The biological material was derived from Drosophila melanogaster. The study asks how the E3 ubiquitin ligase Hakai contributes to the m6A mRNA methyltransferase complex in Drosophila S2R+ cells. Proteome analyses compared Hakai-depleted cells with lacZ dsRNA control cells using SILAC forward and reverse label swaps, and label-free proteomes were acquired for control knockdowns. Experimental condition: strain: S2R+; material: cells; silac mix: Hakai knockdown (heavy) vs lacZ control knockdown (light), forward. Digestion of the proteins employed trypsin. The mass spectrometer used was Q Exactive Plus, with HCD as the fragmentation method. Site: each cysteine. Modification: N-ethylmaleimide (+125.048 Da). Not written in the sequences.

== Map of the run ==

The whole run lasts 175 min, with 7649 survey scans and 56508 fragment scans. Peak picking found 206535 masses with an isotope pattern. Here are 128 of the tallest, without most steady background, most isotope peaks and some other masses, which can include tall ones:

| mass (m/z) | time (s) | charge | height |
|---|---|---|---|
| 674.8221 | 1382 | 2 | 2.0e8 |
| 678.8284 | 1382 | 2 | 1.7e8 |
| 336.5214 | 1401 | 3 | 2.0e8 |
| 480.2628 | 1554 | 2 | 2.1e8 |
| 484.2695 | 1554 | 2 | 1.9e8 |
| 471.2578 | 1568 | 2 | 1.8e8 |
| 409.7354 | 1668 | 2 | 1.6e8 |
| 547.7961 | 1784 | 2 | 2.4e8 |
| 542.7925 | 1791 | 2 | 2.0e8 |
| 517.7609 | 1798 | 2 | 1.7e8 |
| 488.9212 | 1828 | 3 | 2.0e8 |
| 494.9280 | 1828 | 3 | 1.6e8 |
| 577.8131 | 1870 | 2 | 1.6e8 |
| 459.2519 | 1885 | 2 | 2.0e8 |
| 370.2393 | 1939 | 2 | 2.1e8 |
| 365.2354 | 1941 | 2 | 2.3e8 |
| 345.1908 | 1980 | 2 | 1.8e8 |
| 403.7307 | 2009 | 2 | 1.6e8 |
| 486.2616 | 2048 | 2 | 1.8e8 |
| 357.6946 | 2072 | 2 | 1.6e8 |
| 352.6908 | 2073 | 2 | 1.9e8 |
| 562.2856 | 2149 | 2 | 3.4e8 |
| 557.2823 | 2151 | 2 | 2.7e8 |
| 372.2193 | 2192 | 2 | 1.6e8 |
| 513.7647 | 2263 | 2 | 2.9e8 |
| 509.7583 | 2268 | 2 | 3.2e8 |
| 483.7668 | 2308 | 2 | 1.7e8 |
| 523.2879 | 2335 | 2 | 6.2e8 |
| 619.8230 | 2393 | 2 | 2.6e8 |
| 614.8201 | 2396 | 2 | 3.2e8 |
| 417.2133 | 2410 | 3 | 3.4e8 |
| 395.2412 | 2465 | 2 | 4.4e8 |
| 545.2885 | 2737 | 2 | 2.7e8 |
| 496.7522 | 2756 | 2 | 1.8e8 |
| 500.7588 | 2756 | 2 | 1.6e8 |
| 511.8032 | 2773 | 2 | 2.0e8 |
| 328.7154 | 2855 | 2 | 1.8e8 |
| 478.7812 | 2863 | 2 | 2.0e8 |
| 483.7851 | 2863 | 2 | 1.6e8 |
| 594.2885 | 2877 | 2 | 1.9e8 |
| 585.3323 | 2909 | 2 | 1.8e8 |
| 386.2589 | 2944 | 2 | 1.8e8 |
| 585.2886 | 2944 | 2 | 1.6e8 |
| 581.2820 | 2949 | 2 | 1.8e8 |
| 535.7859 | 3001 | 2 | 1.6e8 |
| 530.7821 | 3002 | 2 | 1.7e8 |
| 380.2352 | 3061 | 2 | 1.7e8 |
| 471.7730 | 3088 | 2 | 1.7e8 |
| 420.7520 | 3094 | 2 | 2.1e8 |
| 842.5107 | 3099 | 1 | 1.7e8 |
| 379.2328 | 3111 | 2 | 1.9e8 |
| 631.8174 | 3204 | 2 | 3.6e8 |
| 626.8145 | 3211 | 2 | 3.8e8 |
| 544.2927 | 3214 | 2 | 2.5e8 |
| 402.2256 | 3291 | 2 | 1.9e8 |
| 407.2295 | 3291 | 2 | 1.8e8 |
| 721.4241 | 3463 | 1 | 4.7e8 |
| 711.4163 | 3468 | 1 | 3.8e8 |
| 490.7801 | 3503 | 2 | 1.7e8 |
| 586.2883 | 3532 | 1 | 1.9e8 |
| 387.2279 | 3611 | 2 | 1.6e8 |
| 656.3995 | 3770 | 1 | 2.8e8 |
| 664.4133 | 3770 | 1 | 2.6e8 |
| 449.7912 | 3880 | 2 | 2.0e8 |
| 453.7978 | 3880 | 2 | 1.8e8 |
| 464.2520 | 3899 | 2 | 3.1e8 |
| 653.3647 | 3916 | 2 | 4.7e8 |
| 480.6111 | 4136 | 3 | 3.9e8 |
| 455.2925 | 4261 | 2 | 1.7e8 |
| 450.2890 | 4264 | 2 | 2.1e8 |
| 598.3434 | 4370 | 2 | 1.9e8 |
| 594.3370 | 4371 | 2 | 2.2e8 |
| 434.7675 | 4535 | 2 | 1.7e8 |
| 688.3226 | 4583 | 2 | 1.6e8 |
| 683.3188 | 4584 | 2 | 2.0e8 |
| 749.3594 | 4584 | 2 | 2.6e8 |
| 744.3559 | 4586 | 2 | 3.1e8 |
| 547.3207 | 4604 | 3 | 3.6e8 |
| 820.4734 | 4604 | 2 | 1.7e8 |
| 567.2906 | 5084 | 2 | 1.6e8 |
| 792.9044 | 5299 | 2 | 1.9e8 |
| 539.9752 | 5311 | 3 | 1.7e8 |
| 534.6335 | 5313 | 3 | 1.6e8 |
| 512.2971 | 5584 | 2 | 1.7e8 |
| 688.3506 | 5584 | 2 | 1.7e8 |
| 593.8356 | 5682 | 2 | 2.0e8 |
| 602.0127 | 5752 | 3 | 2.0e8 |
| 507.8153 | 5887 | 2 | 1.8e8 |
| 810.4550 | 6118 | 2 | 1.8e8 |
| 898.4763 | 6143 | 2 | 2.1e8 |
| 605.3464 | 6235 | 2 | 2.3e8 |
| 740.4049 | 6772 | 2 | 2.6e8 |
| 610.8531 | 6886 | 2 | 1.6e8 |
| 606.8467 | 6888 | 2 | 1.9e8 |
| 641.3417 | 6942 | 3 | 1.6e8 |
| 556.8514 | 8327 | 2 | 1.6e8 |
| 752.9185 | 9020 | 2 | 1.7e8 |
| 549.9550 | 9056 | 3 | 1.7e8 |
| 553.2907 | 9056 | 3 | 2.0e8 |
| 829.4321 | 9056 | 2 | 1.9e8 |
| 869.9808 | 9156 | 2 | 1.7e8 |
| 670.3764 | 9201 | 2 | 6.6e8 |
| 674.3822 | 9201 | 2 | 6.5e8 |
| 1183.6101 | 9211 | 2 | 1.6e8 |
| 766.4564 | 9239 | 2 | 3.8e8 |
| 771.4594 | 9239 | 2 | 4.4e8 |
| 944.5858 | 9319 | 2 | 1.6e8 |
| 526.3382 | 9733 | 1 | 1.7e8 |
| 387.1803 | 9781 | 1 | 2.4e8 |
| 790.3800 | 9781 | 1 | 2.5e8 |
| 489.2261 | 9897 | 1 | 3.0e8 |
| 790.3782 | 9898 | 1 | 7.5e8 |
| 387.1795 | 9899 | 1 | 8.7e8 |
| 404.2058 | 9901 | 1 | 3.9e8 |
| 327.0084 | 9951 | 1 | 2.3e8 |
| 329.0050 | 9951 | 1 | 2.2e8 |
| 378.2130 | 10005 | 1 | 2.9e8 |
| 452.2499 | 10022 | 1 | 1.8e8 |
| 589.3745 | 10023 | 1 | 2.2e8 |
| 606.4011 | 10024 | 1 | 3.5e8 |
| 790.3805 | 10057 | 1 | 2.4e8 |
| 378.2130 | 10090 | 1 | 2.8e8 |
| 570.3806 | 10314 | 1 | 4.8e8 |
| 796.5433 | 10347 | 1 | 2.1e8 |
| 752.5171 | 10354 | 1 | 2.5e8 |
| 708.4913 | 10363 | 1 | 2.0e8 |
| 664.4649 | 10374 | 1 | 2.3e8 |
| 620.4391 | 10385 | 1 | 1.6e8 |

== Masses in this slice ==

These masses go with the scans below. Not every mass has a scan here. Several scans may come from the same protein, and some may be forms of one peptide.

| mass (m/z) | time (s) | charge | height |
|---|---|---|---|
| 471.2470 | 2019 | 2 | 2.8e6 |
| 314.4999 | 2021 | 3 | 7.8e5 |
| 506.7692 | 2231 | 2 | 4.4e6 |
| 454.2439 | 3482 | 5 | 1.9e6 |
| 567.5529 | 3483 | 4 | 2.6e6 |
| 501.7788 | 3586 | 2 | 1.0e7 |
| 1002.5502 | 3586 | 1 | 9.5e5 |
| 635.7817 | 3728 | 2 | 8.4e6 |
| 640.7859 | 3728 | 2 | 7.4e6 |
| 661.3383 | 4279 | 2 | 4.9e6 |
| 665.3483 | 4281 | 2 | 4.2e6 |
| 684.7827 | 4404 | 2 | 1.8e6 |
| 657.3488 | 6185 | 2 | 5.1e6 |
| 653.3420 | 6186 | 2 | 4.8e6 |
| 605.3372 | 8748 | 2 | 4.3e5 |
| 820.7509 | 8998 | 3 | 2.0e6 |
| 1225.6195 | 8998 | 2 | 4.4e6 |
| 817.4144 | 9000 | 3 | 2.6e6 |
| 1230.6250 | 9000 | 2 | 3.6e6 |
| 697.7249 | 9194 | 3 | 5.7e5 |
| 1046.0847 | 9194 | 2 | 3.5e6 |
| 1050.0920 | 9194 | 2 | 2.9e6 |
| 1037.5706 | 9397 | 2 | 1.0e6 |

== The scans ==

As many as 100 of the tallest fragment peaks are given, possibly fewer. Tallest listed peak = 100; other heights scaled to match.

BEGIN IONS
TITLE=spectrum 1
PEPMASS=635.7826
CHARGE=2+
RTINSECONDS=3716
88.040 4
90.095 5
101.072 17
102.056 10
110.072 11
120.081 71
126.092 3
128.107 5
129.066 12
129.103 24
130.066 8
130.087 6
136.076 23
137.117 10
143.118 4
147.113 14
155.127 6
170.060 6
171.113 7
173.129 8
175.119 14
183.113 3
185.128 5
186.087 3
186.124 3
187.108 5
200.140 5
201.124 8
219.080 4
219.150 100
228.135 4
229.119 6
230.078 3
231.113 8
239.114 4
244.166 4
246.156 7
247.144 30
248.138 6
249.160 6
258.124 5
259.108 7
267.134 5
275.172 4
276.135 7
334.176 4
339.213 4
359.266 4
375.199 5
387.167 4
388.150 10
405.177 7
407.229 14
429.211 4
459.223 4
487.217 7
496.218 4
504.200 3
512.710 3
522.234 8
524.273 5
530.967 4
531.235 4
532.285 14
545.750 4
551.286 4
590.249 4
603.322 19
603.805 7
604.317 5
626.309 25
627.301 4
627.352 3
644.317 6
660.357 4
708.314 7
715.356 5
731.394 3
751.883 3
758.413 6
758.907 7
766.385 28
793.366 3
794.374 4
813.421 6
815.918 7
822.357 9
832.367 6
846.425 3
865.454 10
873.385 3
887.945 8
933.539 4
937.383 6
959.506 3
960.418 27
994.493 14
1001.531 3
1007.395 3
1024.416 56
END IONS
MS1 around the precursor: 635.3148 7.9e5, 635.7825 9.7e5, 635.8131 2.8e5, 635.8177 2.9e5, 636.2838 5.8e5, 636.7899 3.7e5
Interpreted peaks: 175.12 = y_1; 246.16 = y_2; 375.20 = y_3; 522.23 = y_4; 708.31 = y_5; 822.36 = y_6; 937.38 = y_7; 1024.42 = y_8; 512.71 = y_8(2+); 247.14 = b_2; 334.18 = b_3; 644.32 = y_5-64; 873.39 = y_7-64; 960.42 = y_8-64; 504.20 = y_8-17(2+); 832.37 = b_7-64; 1007.40 = b_8-18; 219.15 = a_2; 88.04 = imm(D); 102.06 = imm(E); 120.08 = imm(F)
Likeliest peptide: FVSDNWM[+15.9949]EAR
Assignment confidence: 0.99

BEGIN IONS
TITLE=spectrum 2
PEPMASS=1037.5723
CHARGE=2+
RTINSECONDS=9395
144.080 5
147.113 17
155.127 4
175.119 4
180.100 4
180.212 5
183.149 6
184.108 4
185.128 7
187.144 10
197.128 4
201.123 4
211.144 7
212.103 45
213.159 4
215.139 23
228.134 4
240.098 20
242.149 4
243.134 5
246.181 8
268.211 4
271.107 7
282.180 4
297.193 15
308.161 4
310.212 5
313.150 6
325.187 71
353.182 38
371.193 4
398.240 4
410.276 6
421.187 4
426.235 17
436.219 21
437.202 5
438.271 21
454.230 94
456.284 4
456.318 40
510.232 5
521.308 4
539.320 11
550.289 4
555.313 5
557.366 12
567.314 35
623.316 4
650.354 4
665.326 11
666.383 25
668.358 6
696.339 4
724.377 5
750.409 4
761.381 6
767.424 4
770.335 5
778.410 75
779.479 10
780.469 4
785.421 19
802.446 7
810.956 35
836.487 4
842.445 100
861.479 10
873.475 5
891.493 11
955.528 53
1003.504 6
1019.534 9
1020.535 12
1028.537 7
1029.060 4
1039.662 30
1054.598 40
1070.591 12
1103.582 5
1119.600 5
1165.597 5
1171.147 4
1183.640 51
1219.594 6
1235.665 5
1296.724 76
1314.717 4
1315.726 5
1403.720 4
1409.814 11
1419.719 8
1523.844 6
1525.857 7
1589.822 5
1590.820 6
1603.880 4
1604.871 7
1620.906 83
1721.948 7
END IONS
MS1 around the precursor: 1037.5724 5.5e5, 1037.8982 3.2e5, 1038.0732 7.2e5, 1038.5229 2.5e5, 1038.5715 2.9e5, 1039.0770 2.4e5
Interpreted peaks: 147.11 = y_1; 246.18 = y_2; 456.32 = y_4; 557.37 = y_5; 785.42 = y_6; 842.45 = y_7; 955.53 = y_8; 1054.60 = y_9; 1183.64 = y_10; 1296.72 = y_11; 1409.81 = y_12; 1523.84 = y_13; 1620.91 = y_14; 810.96 = y_14(2+); 1721.95 = y_15; 861.48 = y_15(2+); 240.10 = b_2; 353.18 = b_3; 454.23 = b_4; 665.33 = b_6; 778.41 = b_7; 891.49 = b_8; 1020.54 = b_9; 1119.60 = b_10; 1603.88 = y_14-17; 802.45 = y_14-17(2+); 436.22 = b_4-18; 437.20 = b_4-17; 761.38 = b_7-17; 873.48 = b_8-18; 1003.50 = b_9-17; 212.10 = a_2; 325.19 = a_3; 426.24 = a_4; 1029.06 = parent-17(2+); 183.15 = internal PL-28; 187.14 = internal IT-28; 197.13 = internal IT-18; 211.14 = internal PL; 213.16 = internal VI; 215.14 = internal IT; 228.13 = internal NI; 242.15 = internal QI; 243.13 = internal LE; 310.21 = internal PLV; 313.15 = internal TPN; 438.27 = internal PNIL; 567.31 = internal PNILE; 666.38 = internal PNILEV; 1604.87 = y_14-17 iso1
Likeliest peptide: [-17.0265]-QQITPNILEVIGCTPLVK
Assignment confidence: 0.99

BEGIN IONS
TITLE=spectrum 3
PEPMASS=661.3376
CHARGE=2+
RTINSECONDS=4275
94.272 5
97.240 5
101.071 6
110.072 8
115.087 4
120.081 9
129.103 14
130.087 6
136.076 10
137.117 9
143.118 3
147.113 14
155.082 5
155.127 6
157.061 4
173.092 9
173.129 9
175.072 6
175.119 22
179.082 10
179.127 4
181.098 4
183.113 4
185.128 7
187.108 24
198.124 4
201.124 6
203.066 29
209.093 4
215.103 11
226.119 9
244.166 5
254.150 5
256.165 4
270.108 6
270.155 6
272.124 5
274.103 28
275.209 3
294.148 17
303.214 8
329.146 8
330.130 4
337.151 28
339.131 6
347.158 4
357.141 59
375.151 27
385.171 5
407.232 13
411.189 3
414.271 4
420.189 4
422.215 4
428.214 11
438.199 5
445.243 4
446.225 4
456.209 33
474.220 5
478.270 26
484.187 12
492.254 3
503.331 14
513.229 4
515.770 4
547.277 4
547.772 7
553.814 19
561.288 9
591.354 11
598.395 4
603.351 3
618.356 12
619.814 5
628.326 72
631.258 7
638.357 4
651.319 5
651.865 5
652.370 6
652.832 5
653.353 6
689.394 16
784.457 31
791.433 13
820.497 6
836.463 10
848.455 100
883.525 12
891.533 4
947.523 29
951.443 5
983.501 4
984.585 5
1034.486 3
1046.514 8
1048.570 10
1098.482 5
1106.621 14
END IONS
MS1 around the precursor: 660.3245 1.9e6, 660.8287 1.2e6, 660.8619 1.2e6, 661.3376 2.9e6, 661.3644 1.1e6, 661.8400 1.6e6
Interpreted peaks: 147.11 = y_1; 294.15 = y_2; 407.23 = y_3; 478.27 = y_4; 591.35 = y_5; 791.43 = y_7; 848.46 = y_8; 947.52 = y_9; 1048.57 = y_10; 203.07 = b_2; 274.10 = b_3; 375.15 = b_4; 474.22 = b_5; 129.10 = y_1-18; 130.09 = y_1-17; 414.27 = y_4-64; 598.40 = y_6-64; 784.46 = y_8-64; 883.53 = y_9-64; 357.14 = b_4-18; 456.21 = b_5-18; 513.23 = b_6-18; 175.07 = a_2; 347.16 = a_4; 446.23 = a_5; 256.17 = internal AIA
Likeliest peptide: SDATVGEAIALM[+15.9949]K
Assignment confidence: 0.99
Probable second peptide in the scan: DVGTGAGLFEVKK/2 at m/z 660.86, with 215.10 = b_2; 272.12 = b_3; 275.21 = y_2; 820.50 = y_7; 891.53 = y_8; 1046.51 = b_11; 1106.62 = y_11

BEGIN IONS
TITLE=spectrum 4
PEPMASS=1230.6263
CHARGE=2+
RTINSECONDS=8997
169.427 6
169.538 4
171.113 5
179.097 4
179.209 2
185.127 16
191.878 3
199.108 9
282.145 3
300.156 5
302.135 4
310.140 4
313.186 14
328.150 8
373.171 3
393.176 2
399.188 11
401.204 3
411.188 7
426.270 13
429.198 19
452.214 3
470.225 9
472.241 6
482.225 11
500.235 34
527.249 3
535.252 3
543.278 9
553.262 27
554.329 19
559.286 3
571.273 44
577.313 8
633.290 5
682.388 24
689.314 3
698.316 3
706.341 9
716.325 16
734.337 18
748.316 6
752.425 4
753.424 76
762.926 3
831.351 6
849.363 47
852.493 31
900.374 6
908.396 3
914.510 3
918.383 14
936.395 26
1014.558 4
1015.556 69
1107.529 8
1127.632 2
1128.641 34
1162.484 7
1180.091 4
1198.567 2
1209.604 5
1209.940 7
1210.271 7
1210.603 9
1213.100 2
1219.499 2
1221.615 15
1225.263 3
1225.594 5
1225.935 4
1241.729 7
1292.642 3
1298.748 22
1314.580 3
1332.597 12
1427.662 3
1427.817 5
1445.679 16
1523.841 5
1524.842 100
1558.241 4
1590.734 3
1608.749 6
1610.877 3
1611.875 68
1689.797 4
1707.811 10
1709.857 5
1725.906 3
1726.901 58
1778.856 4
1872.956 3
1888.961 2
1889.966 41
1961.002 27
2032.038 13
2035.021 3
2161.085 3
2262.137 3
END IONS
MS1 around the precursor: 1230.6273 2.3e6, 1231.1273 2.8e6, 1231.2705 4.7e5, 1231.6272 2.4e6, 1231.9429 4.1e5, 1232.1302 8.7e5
Interpreted peaks: 185.13 = y_1; 313.19 = y_2; 426.27 = y_3; 554.33 = y_4; 682.39 = y_5; 753.42 = y_6; 852.49 = y_7; 1015.56 = y_8; 1128.64 = y_9; 1241.73 = y_10; 1298.75 = y_11; 1524.84 = y_13; 762.93 = y_13(2+); 1611.88 = y_14; 1726.90 = y_15; 1889.97 = y_16; 1961.00 = y_17; 2032.04 = y_18; 2161.09 = y_19; 2262.14 = y_20; 1180.09 = y_21(2+); 199.11 = b_2; 300.16 = b_3; 429.20 = b_4; 500.24 = b_5; 571.27 = b_6; 734.34 = b_7; 849.36 = b_8; 936.40 = b_9; 1162.48 = b_11; 1332.60 = b_13; 1445.68 = b_14; 1608.75 = b_15; 1707.81 = b_16; 1778.86 = b_17; 282.15 = b_3-18; 411.19 = b_4-18; 482.23 = b_5-18; 553.26 = b_6-18; 716.33 = b_7-18; 831.35 = b_8-18; 918.38 = b_9-18; 1314.58 = b_13-18; 1427.66 = b_14-18; 1590.73 = b_15-18; 1689.80 = b_16-18; 171.11 = a_2; 401.20 = a_4; 472.24 = a_5; 543.28 = a_6; 706.34 = a_7; 908.40 = a_9; 1221.62 = parent-18(2+); 302.14 = internal TEA; 310.14 = internal PTE-18; 328.15 = internal PTE; 373.17 = internal TEAA; 399.19 = internal PTEA; 470.23 = internal PTEAA; 633.29 = internal PTEAAY
Likeliest peptide: TPTEAAYDSPEGLIYVAQQLQR[+10.0083]
Assignment confidence: 0.99

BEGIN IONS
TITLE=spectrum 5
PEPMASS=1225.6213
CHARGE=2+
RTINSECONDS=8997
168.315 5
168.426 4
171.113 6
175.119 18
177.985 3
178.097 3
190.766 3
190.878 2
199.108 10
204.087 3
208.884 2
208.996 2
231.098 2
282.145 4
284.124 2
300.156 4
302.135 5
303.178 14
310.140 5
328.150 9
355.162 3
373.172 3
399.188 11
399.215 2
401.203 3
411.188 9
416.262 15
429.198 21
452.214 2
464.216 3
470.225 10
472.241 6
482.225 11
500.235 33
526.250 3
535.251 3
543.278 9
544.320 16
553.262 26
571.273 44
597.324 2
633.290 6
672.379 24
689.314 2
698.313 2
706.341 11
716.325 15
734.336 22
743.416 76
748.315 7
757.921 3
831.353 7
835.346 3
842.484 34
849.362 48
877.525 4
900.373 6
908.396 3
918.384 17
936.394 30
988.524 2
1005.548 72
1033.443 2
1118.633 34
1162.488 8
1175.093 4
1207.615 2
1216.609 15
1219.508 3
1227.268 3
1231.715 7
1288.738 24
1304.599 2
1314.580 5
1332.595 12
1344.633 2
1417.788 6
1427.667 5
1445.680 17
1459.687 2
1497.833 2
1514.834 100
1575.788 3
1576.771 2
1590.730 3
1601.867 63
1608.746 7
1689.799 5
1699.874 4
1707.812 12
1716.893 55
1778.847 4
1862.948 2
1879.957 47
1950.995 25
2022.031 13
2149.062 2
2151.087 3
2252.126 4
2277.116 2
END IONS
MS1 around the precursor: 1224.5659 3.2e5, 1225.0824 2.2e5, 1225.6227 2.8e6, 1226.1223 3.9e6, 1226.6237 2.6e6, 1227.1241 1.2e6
Relative to scan 4, the neutral mass is about 10.01 Da lighter. Recurring here: scan 4's b_8, b_9, b_11, b_13, b_14, b_15, b_16 and b_17. Moved by the same mass: scan 4's y_1 to 175.12, y_2 to 303.18, y_3 to 416.26, y_4 to 544.32, y_5 to 672.38.
Interpreted peaks: 175.12 = y_1; 303.18 = y_2; 416.26 = y_3; 544.32 = y_4; 672.38 = y_5; 743.42 = y_6; 842.48 = y_7; 1005.55 = y_8; 1118.63 = y_9; 1231.72 = y_10; 1288.74 = y_11; 1417.79 = y_12; 1514.83 = y_13; 757.92 = y_13(2+); 1601.87 = y_14; 1716.89 = y_15; 1879.96 = y_16; 1951.00 = y_17; 2022.03 = y_18; 2151.09 = y_19; 2252.13 = y_20; 1175.09 = y_21(2+); 199.11 = b_2; 300.16 = b_3; 429.20 = b_4; 500.24 = b_5; 571.27 = b_6; 734.34 = b_7; 849.36 = b_8; 936.39 = b_9; 1033.44 = b_10; 1162.49 = b_11; 1219.51 = b_12; 1332.60 = b_13; 1445.68 = b_14; 1608.75 = b_15; 1707.81 = b_16; 1778.85 = b_17; 988.52 = y_8-17; 1699.87 = y_15-17; 282.15 = b_3-18; 411.19 = b_4-18; 482.23 = b_5-18; 553.26 = b_6-18; 716.33 = b_7-18; 831.35 = b_8-18; 918.38 = b_9-18; 1314.58 = b_13-18; 1427.67 = b_14-18; 1590.73 = b_15-18; 1689.80 = b_16-18; 171.11 = a_2; 401.20 = a_4; 472.24 = a_5; 543.28 = a_6; 706.34 = a_7; 908.40 = a_9; 1304.60 = a_13; 1216.61 = parent-18(2+); 231.10 = internal TE; 284.12 = internal PEG; 302.14 = internal TEA; 310.14 = internal PTE-18; 328.15 = internal PTE; 373.17 = internal TEAA; 399.19 = internal PTEA; 470.23 = internal PTEAA; 633.29 = internal PTEAAY
Likeliest peptide: TPTEAAYDSPEGLIYVAQQLQR
Assignment confidence: 0.99

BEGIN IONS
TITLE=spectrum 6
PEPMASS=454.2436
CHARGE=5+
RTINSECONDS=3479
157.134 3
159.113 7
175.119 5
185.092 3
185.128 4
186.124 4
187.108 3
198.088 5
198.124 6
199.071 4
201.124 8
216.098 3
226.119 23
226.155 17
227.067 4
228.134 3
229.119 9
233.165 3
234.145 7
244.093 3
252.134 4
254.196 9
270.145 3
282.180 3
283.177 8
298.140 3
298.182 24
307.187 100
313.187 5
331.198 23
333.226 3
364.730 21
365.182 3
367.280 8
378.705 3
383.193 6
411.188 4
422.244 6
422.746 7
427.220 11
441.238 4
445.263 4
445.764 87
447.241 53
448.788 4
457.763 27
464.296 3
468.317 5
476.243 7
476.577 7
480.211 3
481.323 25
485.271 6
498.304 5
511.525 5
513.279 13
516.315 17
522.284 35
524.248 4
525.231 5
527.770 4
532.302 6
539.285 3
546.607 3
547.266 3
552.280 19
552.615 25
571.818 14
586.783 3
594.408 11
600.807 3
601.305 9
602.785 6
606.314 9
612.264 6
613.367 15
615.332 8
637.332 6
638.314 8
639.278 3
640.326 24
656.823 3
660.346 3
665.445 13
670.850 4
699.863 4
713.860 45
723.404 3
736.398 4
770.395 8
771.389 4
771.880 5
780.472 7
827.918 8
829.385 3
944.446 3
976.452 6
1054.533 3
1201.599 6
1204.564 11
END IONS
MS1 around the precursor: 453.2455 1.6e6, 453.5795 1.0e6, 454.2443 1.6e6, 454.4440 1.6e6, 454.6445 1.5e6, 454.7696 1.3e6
Interpreted peaks: 234.15 = y_2; 331.20 = y_3; 516.32 = y_5; 613.37 = y_6; 307.19 = y_6(2+); 606.31 = y_16(3+); 226.12 = b_2; 640.33 = b_11(2+); 427.22 = b_11(3+); 713.86 = b_12(2+); 476.24 = b_12(3+); 770.40 = b_13(2+); 827.92 = b_14(2+); 313.19 = y_3-18; 498.30 = y_5-18; 298.18 = y_6-18(2+); 198.12 = a_2; 283.18 = internal PGK; 383.19 = internal IDPG; 476.58 = b_12(3+) iso1
Likeliest peptide: PQPKPYERPADFIDPGKPSK
Assignment confidence: 0.99

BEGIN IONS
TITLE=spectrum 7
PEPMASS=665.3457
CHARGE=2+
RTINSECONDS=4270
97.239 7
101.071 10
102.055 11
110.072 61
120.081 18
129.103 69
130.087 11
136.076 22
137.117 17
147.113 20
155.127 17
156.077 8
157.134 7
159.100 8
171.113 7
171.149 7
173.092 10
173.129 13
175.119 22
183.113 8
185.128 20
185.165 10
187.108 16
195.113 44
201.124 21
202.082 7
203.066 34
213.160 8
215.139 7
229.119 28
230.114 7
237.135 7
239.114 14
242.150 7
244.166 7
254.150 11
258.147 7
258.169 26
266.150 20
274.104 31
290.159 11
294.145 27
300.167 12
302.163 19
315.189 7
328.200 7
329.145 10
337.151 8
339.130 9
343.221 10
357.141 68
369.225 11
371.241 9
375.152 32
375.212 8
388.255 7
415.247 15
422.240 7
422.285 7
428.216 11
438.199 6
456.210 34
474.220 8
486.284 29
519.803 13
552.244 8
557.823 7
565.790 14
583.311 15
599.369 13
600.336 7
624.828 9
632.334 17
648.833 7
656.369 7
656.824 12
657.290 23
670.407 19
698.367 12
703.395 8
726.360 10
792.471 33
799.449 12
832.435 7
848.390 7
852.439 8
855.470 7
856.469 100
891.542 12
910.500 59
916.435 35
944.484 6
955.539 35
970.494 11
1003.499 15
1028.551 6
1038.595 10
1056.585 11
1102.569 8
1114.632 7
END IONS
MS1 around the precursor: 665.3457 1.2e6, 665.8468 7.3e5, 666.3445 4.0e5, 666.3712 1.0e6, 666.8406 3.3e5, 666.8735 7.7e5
Compared with scan 3, this peptide measures about 8.02 Da heavier. Recurring here: scan 3's b_2, b_3, b_4 and b_5. Shifted by that mass: that scan's y_1 to 155.13, y_2 to 302.16, y_3 to 415.25, y_4 to 486.28, y_5 to 599.37.
Interpreted peaks: 155.13 = y_1; 302.16 = y_2; 415.25 = y_3; 486.28 = y_4; 599.37 = y_5; 670.41 = y_6; 799.45 = y_7; 856.47 = y_8; 955.54 = y_9; 1056.59 = y_10; 203.07 = b_2; 274.10 = b_3; 375.15 = b_4; 474.22 = b_5; 137.12 = y_1-18; 422.29 = y_4-64; 792.47 = y_8-64; 891.54 = y_9-64; 357.14 = b_4-18; 456.21 = b_5-18; 258.15 = internal TVG; 102.06 = imm(E)
Likeliest peptide: SDATVGEAIALM[+15.9949]K[+8.0142]
Assignment confidence: 0.99

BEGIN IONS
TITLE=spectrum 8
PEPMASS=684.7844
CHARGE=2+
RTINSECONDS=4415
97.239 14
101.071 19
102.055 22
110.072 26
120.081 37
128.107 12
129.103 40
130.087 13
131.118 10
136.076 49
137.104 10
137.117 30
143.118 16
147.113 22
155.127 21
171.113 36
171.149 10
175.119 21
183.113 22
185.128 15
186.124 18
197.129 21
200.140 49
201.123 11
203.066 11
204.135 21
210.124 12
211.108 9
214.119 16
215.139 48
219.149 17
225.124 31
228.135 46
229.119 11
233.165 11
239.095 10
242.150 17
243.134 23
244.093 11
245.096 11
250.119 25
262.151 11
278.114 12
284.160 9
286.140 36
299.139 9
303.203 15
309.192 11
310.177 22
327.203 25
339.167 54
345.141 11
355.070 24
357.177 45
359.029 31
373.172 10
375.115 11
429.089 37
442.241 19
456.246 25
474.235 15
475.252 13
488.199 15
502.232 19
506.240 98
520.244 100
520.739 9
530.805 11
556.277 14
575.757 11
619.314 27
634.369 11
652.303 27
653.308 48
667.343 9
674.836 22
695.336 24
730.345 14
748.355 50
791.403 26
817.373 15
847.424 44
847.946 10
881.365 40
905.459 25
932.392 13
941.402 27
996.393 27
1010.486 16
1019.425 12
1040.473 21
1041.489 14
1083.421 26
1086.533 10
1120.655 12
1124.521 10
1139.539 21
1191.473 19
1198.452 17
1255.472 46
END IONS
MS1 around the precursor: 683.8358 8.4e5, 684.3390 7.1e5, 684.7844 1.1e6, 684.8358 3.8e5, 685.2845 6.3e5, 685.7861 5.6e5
Interpreted peaks: 175.12 = y_1; 262.15 = y_2; 506.24 = y_4; 653.31 = y_5; 881.37 = y_6; 996.39 = y_7; 1083.42 = y_8; 1198.45 = y_9; 1255.47 = y_10; 171.11 = b_2; 286.14 = b_3; 373.17 = b_4; 488.20 = b_5; 442.24 = y_4-64; 932.39 = y_7-64; 1019.43 = y_8-64; 1191.47 = y_10-64; 143.12 = a_2; 375.12 = internal GDSD; 120.08 = imm(F)
Likeliest peptide: IGDSDCFPM[+15.9949]SR
Assignment confidence: 0.99
Probable second peptide in the scan: ELNYVEVPM[+15.9949]EK/2 at m/z 683.84, with 147.11 = y_1; 243.13 = b_2; 357.18 = b_3; 520.24 = b_4; 619.31 = b_5; 748.36 = b_6; 847.42 = b_7; 1010.49 = y_8

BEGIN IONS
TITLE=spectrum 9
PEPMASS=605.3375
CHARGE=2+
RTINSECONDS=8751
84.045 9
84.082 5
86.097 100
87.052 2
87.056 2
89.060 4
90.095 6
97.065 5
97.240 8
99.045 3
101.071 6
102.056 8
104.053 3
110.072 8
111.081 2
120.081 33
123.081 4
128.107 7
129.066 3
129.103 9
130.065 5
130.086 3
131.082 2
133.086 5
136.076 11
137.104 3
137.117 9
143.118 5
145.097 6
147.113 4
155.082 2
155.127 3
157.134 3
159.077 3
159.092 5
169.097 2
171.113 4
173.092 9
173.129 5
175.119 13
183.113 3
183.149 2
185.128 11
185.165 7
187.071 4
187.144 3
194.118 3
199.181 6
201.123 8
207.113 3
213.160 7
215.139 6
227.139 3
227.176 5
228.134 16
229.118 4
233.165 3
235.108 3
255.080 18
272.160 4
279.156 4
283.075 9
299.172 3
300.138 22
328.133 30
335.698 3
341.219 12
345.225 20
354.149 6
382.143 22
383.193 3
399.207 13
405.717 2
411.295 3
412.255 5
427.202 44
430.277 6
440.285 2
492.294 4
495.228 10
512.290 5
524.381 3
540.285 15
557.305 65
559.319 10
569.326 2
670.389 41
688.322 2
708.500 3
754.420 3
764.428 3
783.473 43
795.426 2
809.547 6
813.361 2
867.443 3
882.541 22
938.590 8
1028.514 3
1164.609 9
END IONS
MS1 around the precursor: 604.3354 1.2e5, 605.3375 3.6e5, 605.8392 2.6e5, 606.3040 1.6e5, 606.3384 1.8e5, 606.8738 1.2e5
Interpreted peaks: 175.12 = y_1; 345.23 = y_3; 557.31 = y_5; 279.16 = y_5(2+); 670.39 = y_6; 335.70 = y_6(2+); 783.47 = y_7; 882.54 = y_8; 328.13 = b_2; 427.20 = b_3; 540.29 = b_4; 300.14 = a_2; 399.21 = a_3; 512.29 = a_4; 143.12 = internal GI-28; 171.11 = internal GI; 185.17 = internal VI-28; 199.18 = internal IL-28; 213.16 = internal VI; 227.18 = internal IL; 383.19 = internal LPDG; 86.10 = imm(L/I)
Likeliest peptide: CVVILPDGIR
Assignment confidence: 0.99

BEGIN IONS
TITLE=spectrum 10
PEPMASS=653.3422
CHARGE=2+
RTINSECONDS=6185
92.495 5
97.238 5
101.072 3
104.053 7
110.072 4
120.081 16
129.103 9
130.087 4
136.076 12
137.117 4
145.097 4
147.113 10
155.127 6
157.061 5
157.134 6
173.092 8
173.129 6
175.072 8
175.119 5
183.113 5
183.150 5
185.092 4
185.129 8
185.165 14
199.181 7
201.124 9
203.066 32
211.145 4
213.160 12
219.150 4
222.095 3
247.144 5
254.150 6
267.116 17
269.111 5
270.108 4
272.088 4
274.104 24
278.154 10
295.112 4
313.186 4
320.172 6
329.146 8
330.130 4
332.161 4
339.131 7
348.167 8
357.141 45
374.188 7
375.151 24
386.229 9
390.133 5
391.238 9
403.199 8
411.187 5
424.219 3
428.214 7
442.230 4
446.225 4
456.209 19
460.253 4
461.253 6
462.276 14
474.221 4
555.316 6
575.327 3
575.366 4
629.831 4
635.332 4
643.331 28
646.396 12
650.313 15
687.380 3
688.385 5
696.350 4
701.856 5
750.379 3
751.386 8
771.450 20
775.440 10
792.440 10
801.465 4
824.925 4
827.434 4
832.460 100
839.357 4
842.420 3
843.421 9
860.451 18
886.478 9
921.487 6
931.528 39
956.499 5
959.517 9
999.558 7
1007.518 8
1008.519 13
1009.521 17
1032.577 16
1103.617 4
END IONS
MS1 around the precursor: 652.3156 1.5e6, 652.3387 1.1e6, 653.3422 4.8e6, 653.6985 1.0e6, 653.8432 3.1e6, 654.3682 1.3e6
Relative to scan 3, the neutral mass is about 15.99 Da lighter. Recurring here: scan 3's b_2, b_3, b_4, b_5 and y_1. Moved by the same mass: scan 3's y_2 to 278.15, y_3 to 391.24, y_4 to 462.28, y_7 to 775.44, y_8 to 832.46.
Interpreted peaks: 147.11 = y_1; 278.15 = y_2; 391.24 = y_3; 462.28 = y_4; 646.40 = y_6; 775.44 = y_7; 832.46 = y_8; 931.53 = y_9; 1032.58 = y_10; 1103.62 = y_11; 203.07 = b_2; 274.10 = b_3; 375.15 = b_4; 474.22 = b_5; 129.10 = y_1-18; 130.09 = y_1-17; 357.14 = b_4-18; 456.21 = b_5-18; 175.07 = a_2; 446.23 = a_5; 145.10 = internal AT-28; 157.13 = internal AI-28; 173.09 = internal AT; 173.13 = internal TV-28; 183.11 = internal TV-18; 185.13 = internal AI; 201.12 = internal TV; 104.05 = imm(M)
Likeliest peptide: SDATVGEAIALMK
Assignment confidence: 0.99

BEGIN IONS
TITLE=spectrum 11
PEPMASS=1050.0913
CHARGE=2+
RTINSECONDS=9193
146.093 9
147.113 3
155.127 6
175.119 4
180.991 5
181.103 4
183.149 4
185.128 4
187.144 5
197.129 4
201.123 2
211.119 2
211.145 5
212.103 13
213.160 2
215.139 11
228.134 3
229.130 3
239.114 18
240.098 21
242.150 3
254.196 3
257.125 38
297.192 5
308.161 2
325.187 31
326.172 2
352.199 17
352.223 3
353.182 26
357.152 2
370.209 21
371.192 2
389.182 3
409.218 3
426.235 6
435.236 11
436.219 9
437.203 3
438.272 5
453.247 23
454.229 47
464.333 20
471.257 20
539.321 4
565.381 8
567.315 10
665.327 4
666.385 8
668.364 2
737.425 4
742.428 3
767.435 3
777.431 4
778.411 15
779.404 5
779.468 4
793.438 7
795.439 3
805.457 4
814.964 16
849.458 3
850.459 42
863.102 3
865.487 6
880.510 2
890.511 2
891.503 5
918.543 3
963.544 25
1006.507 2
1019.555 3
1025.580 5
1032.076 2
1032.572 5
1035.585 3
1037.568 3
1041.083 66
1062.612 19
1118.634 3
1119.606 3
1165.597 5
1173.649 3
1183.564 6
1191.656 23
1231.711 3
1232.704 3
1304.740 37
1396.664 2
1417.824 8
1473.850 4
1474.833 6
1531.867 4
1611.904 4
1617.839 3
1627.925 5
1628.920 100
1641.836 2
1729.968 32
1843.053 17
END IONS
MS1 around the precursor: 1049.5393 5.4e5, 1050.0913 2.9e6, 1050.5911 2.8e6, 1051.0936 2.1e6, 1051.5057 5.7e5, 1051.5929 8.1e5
Interpreted peaks: 155.13 = y_1; 254.20 = y_2; 464.33 = y_4; 565.38 = y_5; 793.44 = y_6; 850.46 = y_7; 963.54 = y_8; 1062.61 = y_9; 1191.66 = y_10; 1304.74 = y_11; 1417.82 = y_12; 1531.87 = y_13; 1628.92 = y_14; 814.96 = y_14(2+); 1729.97 = y_15; 865.49 = y_15(2+); 1843.05 = y_16; 257.13 = b_2; 370.21 = b_3; 471.26 = b_4; 795.44 = b_7; 1037.57 = b_9; 1173.65 = y_10-18; 1611.90 = y_14-17; 239.11 = b_2-18; 240.10 = b_2-17; 352.20 = b_3-18; 353.18 = b_3-17; 453.25 = b_4-18; 454.23 = b_4-17; 665.33 = b_6-17; 777.43 = b_7-18; 778.41 = b_7-17; 890.51 = b_8-18; 891.50 = b_8-17; 1019.56 = b_9-18; 1119.61 = b_10-17; 1231.71 = b_11-18; 1617.84 = b_14-18; 229.13 = a_2; 1041.08 = parent-18(2+); 183.15 = internal PL-28; 187.14 = internal IT-28; 197.13 = internal IT-18; 211.15 = internal PL; 212.10 = internal PN; 213.16 = internal VI; 215.14 = internal IT; 228.13 = internal NI; 242.15 = internal QI; 325.19 = internal PNI; 426.24 = internal ITPN; 438.27 = internal PNIL; 567.32 = internal PNILE; 666.39 = internal PNILEV; 1232.70 = b_11-18 iso1
Likeliest peptide: QQITPNILEVIGCTPLVK[+8.0142]
Assignment confidence: 0.99

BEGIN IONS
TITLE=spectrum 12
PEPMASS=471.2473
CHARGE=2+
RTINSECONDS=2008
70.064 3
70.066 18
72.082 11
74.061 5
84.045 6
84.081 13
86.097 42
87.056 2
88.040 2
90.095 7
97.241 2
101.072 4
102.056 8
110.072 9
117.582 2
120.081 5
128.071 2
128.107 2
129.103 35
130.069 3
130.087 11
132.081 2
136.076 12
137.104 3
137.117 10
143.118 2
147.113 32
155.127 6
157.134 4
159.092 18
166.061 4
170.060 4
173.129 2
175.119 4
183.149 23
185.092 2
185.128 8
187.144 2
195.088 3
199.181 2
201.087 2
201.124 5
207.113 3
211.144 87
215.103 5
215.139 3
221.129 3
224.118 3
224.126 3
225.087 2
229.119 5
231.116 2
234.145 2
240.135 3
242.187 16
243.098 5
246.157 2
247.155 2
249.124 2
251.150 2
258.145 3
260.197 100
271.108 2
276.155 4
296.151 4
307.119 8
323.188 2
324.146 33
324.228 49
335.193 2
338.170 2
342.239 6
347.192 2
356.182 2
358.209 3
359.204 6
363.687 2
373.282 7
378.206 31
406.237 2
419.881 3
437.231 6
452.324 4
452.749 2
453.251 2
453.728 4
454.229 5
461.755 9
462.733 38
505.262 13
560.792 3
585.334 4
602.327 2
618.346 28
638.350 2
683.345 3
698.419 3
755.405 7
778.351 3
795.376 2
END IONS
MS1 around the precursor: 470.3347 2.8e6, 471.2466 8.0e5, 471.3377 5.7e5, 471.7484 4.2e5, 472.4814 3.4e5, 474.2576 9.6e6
Interpreted peaks: 147.11 = y_1; 276.16 = y_2; 347.19 = y_3; 505.26 = y_5; 618.35 = y_6; 755.41 = y_7; 378.21 = y_7(2+); 324.15 = b_2; 437.23 = b_3; 795.38 = b_7; 129.10 = y_1-18; 130.09 = y_1-17; 258.15 = y_2-18; 296.15 = a_2; 462.73 = parent-17(2+); 74.06 = imm(T); 84.05 = imm(E-18); 84.08 = imm(K-17); 86.10 = imm(L/I); 102.06 = imm(E); 110.07 = imm(H); 159.09 = imm(W)
Likeliest peptide: WHLGTAEK
Assignment confidence: 0.99

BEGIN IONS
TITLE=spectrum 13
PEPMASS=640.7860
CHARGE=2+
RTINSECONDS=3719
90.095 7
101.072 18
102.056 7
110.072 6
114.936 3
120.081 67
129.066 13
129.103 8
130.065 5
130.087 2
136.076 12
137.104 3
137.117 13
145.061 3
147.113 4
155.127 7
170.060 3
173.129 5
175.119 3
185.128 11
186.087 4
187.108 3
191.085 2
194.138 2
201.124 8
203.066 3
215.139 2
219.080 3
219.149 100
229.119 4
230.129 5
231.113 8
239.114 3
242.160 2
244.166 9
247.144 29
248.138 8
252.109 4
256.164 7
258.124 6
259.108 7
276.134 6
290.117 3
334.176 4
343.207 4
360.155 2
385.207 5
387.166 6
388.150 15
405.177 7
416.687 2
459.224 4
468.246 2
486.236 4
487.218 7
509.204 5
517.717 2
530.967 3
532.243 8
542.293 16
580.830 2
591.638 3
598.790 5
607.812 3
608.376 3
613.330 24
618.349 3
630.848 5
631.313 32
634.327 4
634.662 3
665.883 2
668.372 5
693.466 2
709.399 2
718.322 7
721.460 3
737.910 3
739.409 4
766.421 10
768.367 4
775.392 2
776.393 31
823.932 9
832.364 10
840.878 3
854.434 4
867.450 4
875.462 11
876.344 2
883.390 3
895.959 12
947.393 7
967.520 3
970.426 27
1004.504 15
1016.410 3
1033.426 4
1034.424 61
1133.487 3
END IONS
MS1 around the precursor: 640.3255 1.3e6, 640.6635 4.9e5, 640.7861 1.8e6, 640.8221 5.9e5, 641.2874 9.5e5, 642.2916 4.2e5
Compared with scan 1, this peptide measures about 10.01 Da heavier. Shared peaks include that scan's b_2 and b_3. Moved by the same mass: scan 1's y_1 to 185.13, y_2 to 256.16, y_3 to 385.21, y_4 to 532.24, y_5 to 718.32.
Interpreted peaks: 185.13 = y_1; 256.16 = y_2; 385.21 = y_3; 532.24 = y_4; 718.32 = y_5; 832.36 = y_6; 416.69 = y_6(2+); 947.39 = y_7; 1034.42 = y_8; 517.72 = y_8(2+); 1133.49 = y_9; 247.14 = b_2; 334.18 = b_3; 468.25 = y_4-64; 768.37 = y_6-64; 883.39 = y_7-64; 970.43 = y_8-64; 1016.41 = y_8-18; 509.20 = y_8-17(2+); 219.15 = a_2; 102.06 = imm(E); 120.08 = imm(F)
Likeliest peptide: FVSDNWM[+15.9949]EAR[+10.0083]
Assignment confidence: 0.99

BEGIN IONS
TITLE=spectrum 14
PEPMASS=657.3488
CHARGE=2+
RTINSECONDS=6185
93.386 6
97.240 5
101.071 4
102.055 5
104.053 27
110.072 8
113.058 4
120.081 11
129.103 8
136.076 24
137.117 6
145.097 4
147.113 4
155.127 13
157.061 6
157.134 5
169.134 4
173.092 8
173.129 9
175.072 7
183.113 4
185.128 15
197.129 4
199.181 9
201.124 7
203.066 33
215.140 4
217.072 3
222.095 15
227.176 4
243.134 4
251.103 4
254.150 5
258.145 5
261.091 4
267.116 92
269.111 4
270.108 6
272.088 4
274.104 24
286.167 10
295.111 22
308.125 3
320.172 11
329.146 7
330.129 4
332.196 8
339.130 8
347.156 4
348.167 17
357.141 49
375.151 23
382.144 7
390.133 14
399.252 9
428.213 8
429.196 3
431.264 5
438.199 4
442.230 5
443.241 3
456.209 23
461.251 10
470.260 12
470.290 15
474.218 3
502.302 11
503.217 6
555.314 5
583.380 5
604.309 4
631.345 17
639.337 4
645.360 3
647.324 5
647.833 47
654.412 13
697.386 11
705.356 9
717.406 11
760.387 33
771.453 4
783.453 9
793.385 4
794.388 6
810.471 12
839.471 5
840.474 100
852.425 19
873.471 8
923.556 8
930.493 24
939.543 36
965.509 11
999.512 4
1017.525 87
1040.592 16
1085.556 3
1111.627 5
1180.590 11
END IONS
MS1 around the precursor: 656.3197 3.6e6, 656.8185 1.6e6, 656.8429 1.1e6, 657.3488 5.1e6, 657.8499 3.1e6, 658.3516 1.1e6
Against scan 10, the neutral mass is about 8.01 Da heavier. Recurring here: that scan's b_2, b_3, b_4 and b_5. Shifted by that mass: scan 10's y_1 to 155.13, y_2 to 286.17, y_3 to 399.25, y_4 to 470.29, y_6 to 654.41.
Interpreted peaks: 155.13 = y_1; 286.17 = y_2; 399.25 = y_3; 470.29 = y_4; 654.41 = y_6; 783.45 = y_7; 840.47 = y_8; 939.54 = y_9; 1040.59 = y_10; 1111.63 = y_11; 203.07 = b_2; 274.10 = b_3; 375.15 = b_4; 474.22 = b_5; 137.12 = y_1-18; 357.14 = b_4-18; 456.21 = b_5-18; 175.07 = a_2; 347.16 = a_4; 258.15 = internal TVG; 102.06 = imm(E); 104.05 = imm(M)
Likeliest peptide: SDATVGEAIALMK[+8.0142]
Assignment confidence: 0.99

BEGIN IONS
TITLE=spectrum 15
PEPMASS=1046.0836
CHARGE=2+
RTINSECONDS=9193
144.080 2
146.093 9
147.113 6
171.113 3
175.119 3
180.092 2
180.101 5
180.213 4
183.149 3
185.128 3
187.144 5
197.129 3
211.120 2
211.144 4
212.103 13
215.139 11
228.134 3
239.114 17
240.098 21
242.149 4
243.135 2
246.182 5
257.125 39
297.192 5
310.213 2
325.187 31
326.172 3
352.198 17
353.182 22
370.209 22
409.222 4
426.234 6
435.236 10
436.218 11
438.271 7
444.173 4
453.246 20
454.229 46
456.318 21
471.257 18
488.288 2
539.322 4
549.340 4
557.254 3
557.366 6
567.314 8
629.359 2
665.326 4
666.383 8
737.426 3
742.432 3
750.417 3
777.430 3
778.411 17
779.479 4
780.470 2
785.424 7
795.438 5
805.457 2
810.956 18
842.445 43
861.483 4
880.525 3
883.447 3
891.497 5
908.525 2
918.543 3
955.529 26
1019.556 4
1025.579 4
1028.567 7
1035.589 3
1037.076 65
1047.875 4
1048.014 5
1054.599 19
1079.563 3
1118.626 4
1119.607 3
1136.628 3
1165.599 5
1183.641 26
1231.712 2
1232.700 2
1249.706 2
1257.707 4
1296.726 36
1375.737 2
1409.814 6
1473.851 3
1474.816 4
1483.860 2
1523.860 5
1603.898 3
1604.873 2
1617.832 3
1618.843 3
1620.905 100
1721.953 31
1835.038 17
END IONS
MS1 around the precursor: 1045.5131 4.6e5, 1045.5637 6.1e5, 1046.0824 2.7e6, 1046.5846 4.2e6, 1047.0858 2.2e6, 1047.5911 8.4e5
Relative to scan 11, the neutral mass is about 8.02 Da lighter. Shared peaks include that scan's b_2, b_3, b_4 and b_7. Shifted by that mass: that scan's y_1 to 147.11, y_2 to 246.18, y_4 to 456.32, y_5 to 557.37, y_6 to 785.42.
Interpreted peaks: 147.11 = y_1; 246.18 = y_2; 456.32 = y_4; 557.37 = y_5; 785.42 = y_6; 842.45 = y_7; 955.53 = y_8; 1054.60 = y_9; 1183.64 = y_10; 1296.73 = y_11; 1409.81 = y_12; 1523.86 = y_13; 1620.91 = y_14; 810.96 = y_14(2+); 1721.95 = y_15; 861.48 = y_15(2+); 1835.04 = y_16; 257.13 = b_2; 370.21 = b_3; 471.26 = b_4; 795.44 = b_7; 908.53 = b_8; 1136.63 = b_10; 1249.71 = b_11; 239.11 = b_2-18; 240.10 = b_2-17; 352.20 = b_3-18; 353.18 = b_3-17; 453.25 = b_4-18; 454.23 = b_4-17; 665.33 = b_6-17; 777.43 = b_7-18; 778.41 = b_7-17; 891.50 = b_8-17; 1019.56 = b_9-18; 1118.63 = b_10-18; 1119.61 = b_10-17; 1231.71 = b_11-18; 1232.70 = b_11-17; 1617.83 = b_14-18; 880.53 = a_8; 1037.08 = parent-18(2+); 171.11 = internal IG; 183.15 = internal PL-28; 187.14 = internal IT-28; 197.13 = internal IT-18; 211.14 = internal PL; 212.10 = internal PN; 215.14 = internal IT; 228.13 = internal NI; 242.15 = internal QI; 243.14 = internal LE; 310.21 = internal PLV; 325.19 = internal PNI; 426.23 = internal ITPN; 438.27 = internal PNIL; 567.31 = internal PNILE; 666.38 = internal PNILEV; 1618.84 = b_14-18 iso1
Likeliest peptide: QQITPNILEVIGCTPLVK
Assignment confidence: 0.99

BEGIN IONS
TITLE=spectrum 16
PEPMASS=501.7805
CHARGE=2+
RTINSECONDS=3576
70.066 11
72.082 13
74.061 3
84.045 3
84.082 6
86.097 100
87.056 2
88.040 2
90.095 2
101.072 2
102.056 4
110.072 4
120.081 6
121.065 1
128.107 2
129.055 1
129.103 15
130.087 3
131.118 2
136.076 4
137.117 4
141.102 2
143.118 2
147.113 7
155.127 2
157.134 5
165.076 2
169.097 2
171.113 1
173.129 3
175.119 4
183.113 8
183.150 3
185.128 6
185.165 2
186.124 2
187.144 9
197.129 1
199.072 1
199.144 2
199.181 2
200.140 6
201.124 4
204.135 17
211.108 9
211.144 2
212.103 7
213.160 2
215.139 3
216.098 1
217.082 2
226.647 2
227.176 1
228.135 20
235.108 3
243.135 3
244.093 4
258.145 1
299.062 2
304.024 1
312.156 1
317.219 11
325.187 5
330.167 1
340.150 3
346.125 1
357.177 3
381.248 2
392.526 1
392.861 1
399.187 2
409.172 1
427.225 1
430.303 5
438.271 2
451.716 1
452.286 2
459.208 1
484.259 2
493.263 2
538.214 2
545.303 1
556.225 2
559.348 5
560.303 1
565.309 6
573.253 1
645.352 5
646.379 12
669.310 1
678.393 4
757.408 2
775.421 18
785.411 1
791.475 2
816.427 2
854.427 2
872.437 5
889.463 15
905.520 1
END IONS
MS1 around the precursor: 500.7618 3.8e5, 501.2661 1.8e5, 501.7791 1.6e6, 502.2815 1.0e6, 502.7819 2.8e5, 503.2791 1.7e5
Interpreted peaks: 147.11 = y_1; 204.14 = y_2; 317.22 = y_3; 430.30 = y_4; 559.35 = y_5; 646.38 = y_6; 775.42 = y_7; 889.46 = y_8; 228.14 = b_2; 357.18 = b_3; 573.25 = b_5; 129.10 = y_1-18; 130.09 = y_1-17; 186.12 = y_2-18; 757.41 = y_7-18; 872.44 = y_8-17; 211.11 = b_2-17; 340.15 = b_3-17; 556.23 = b_5-17; 669.31 = b_6-17; 200.14 = a_2; 493.26 = parent-17(2+); 143.12 = internal LG-28; 171.11 = internal LG; 199.07 = internal ES-18; 199.18 = internal IL-28; 215.14 = internal EI-28; 216.10 = internal NE-28; 217.08 = internal ES; 227.18 = internal IL; 243.14 = internal EI; 244.09 = internal NE; 312.16 = internal SEI-18; 330.17 = internal SEI; 346.13 = internal ESE; 459.21 = internal ESEI; 84.05 = imm(E-18); 84.08 = imm(K-17); 86.10 = imm(L/I); 87.06 = imm(N); 102.06 = imm(E)
Likeliest peptide: LNESEILGK
Assignment confidence: 0.99

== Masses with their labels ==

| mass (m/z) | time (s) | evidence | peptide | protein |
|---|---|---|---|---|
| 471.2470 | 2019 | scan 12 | WHLGTAEK | Cbs |
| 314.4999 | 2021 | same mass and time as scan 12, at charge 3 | WHLGTAEK | Cbs |
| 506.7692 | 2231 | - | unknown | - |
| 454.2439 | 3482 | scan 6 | PQPKPYERPADFIDPGKPSK | Cbs |
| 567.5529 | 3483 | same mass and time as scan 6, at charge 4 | PQPKPYERPADFIDPGKPSK | Cbs |
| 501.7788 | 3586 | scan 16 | LNESEILGK | Cbs |
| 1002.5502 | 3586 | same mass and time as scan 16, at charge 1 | LNESEILGK | Cbs |
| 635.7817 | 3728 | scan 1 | FVSDNWM[+15.9949]EAR | Cbs |
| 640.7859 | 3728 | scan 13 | FVSDNWM[+15.9949]EAR[+10.0083] | Cbs |
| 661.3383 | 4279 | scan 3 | SDATVGEAIALM[+15.9949]K | Cbs |
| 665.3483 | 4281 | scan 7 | SDATVGEAIALM[+15.9949]K[+8.0142] | Cbs |
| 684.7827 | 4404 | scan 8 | IGDSDCFPM[+15.9949]SR | Cbs |
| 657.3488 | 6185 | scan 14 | SDATVGEAIALMK[+8.0142] | Cbs |
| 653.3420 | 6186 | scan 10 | SDATVGEAIALMK | Cbs |
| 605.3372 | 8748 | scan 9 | CVVILPDGIR | Cbs |
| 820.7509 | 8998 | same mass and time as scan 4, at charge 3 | TPTEAAYDSPEGLIYVAQQLQR[+10.0083] | Cbs |
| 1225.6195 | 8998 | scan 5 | TPTEAAYDSPEGLIYVAQQLQR | Cbs |
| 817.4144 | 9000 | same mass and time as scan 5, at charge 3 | TPTEAAYDSPEGLIYVAQQLQR | Cbs |
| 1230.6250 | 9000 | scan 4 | TPTEAAYDSPEGLIYVAQQLQR[+10.0083] | Cbs |
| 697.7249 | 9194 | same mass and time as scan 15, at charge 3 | QQITPNILEVIGCTPLVK | Cbs |
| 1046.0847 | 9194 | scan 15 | QQITPNILEVIGCTPLVK | Cbs |
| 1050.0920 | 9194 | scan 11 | QQITPNILEVIGCTPLVK[+8.0142] | Cbs |
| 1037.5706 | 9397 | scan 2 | [-17.0265]-QQITPNILEVIGCTPLVK | Cbs |

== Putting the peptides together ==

- Scans 1, 2, 3, 4, 5, 6, 7, 8, 9, 10, 11, 12, 13, 14, 15 and 16: 9 peptides of Cystathionine beta-synthase (Cbs, Q9VRD9). These scans cover residues 2-21, 24-31, 43-60, 160-181, 295-305, 339-348, 354-363, 395-407 and 459-467 of its 522 residues.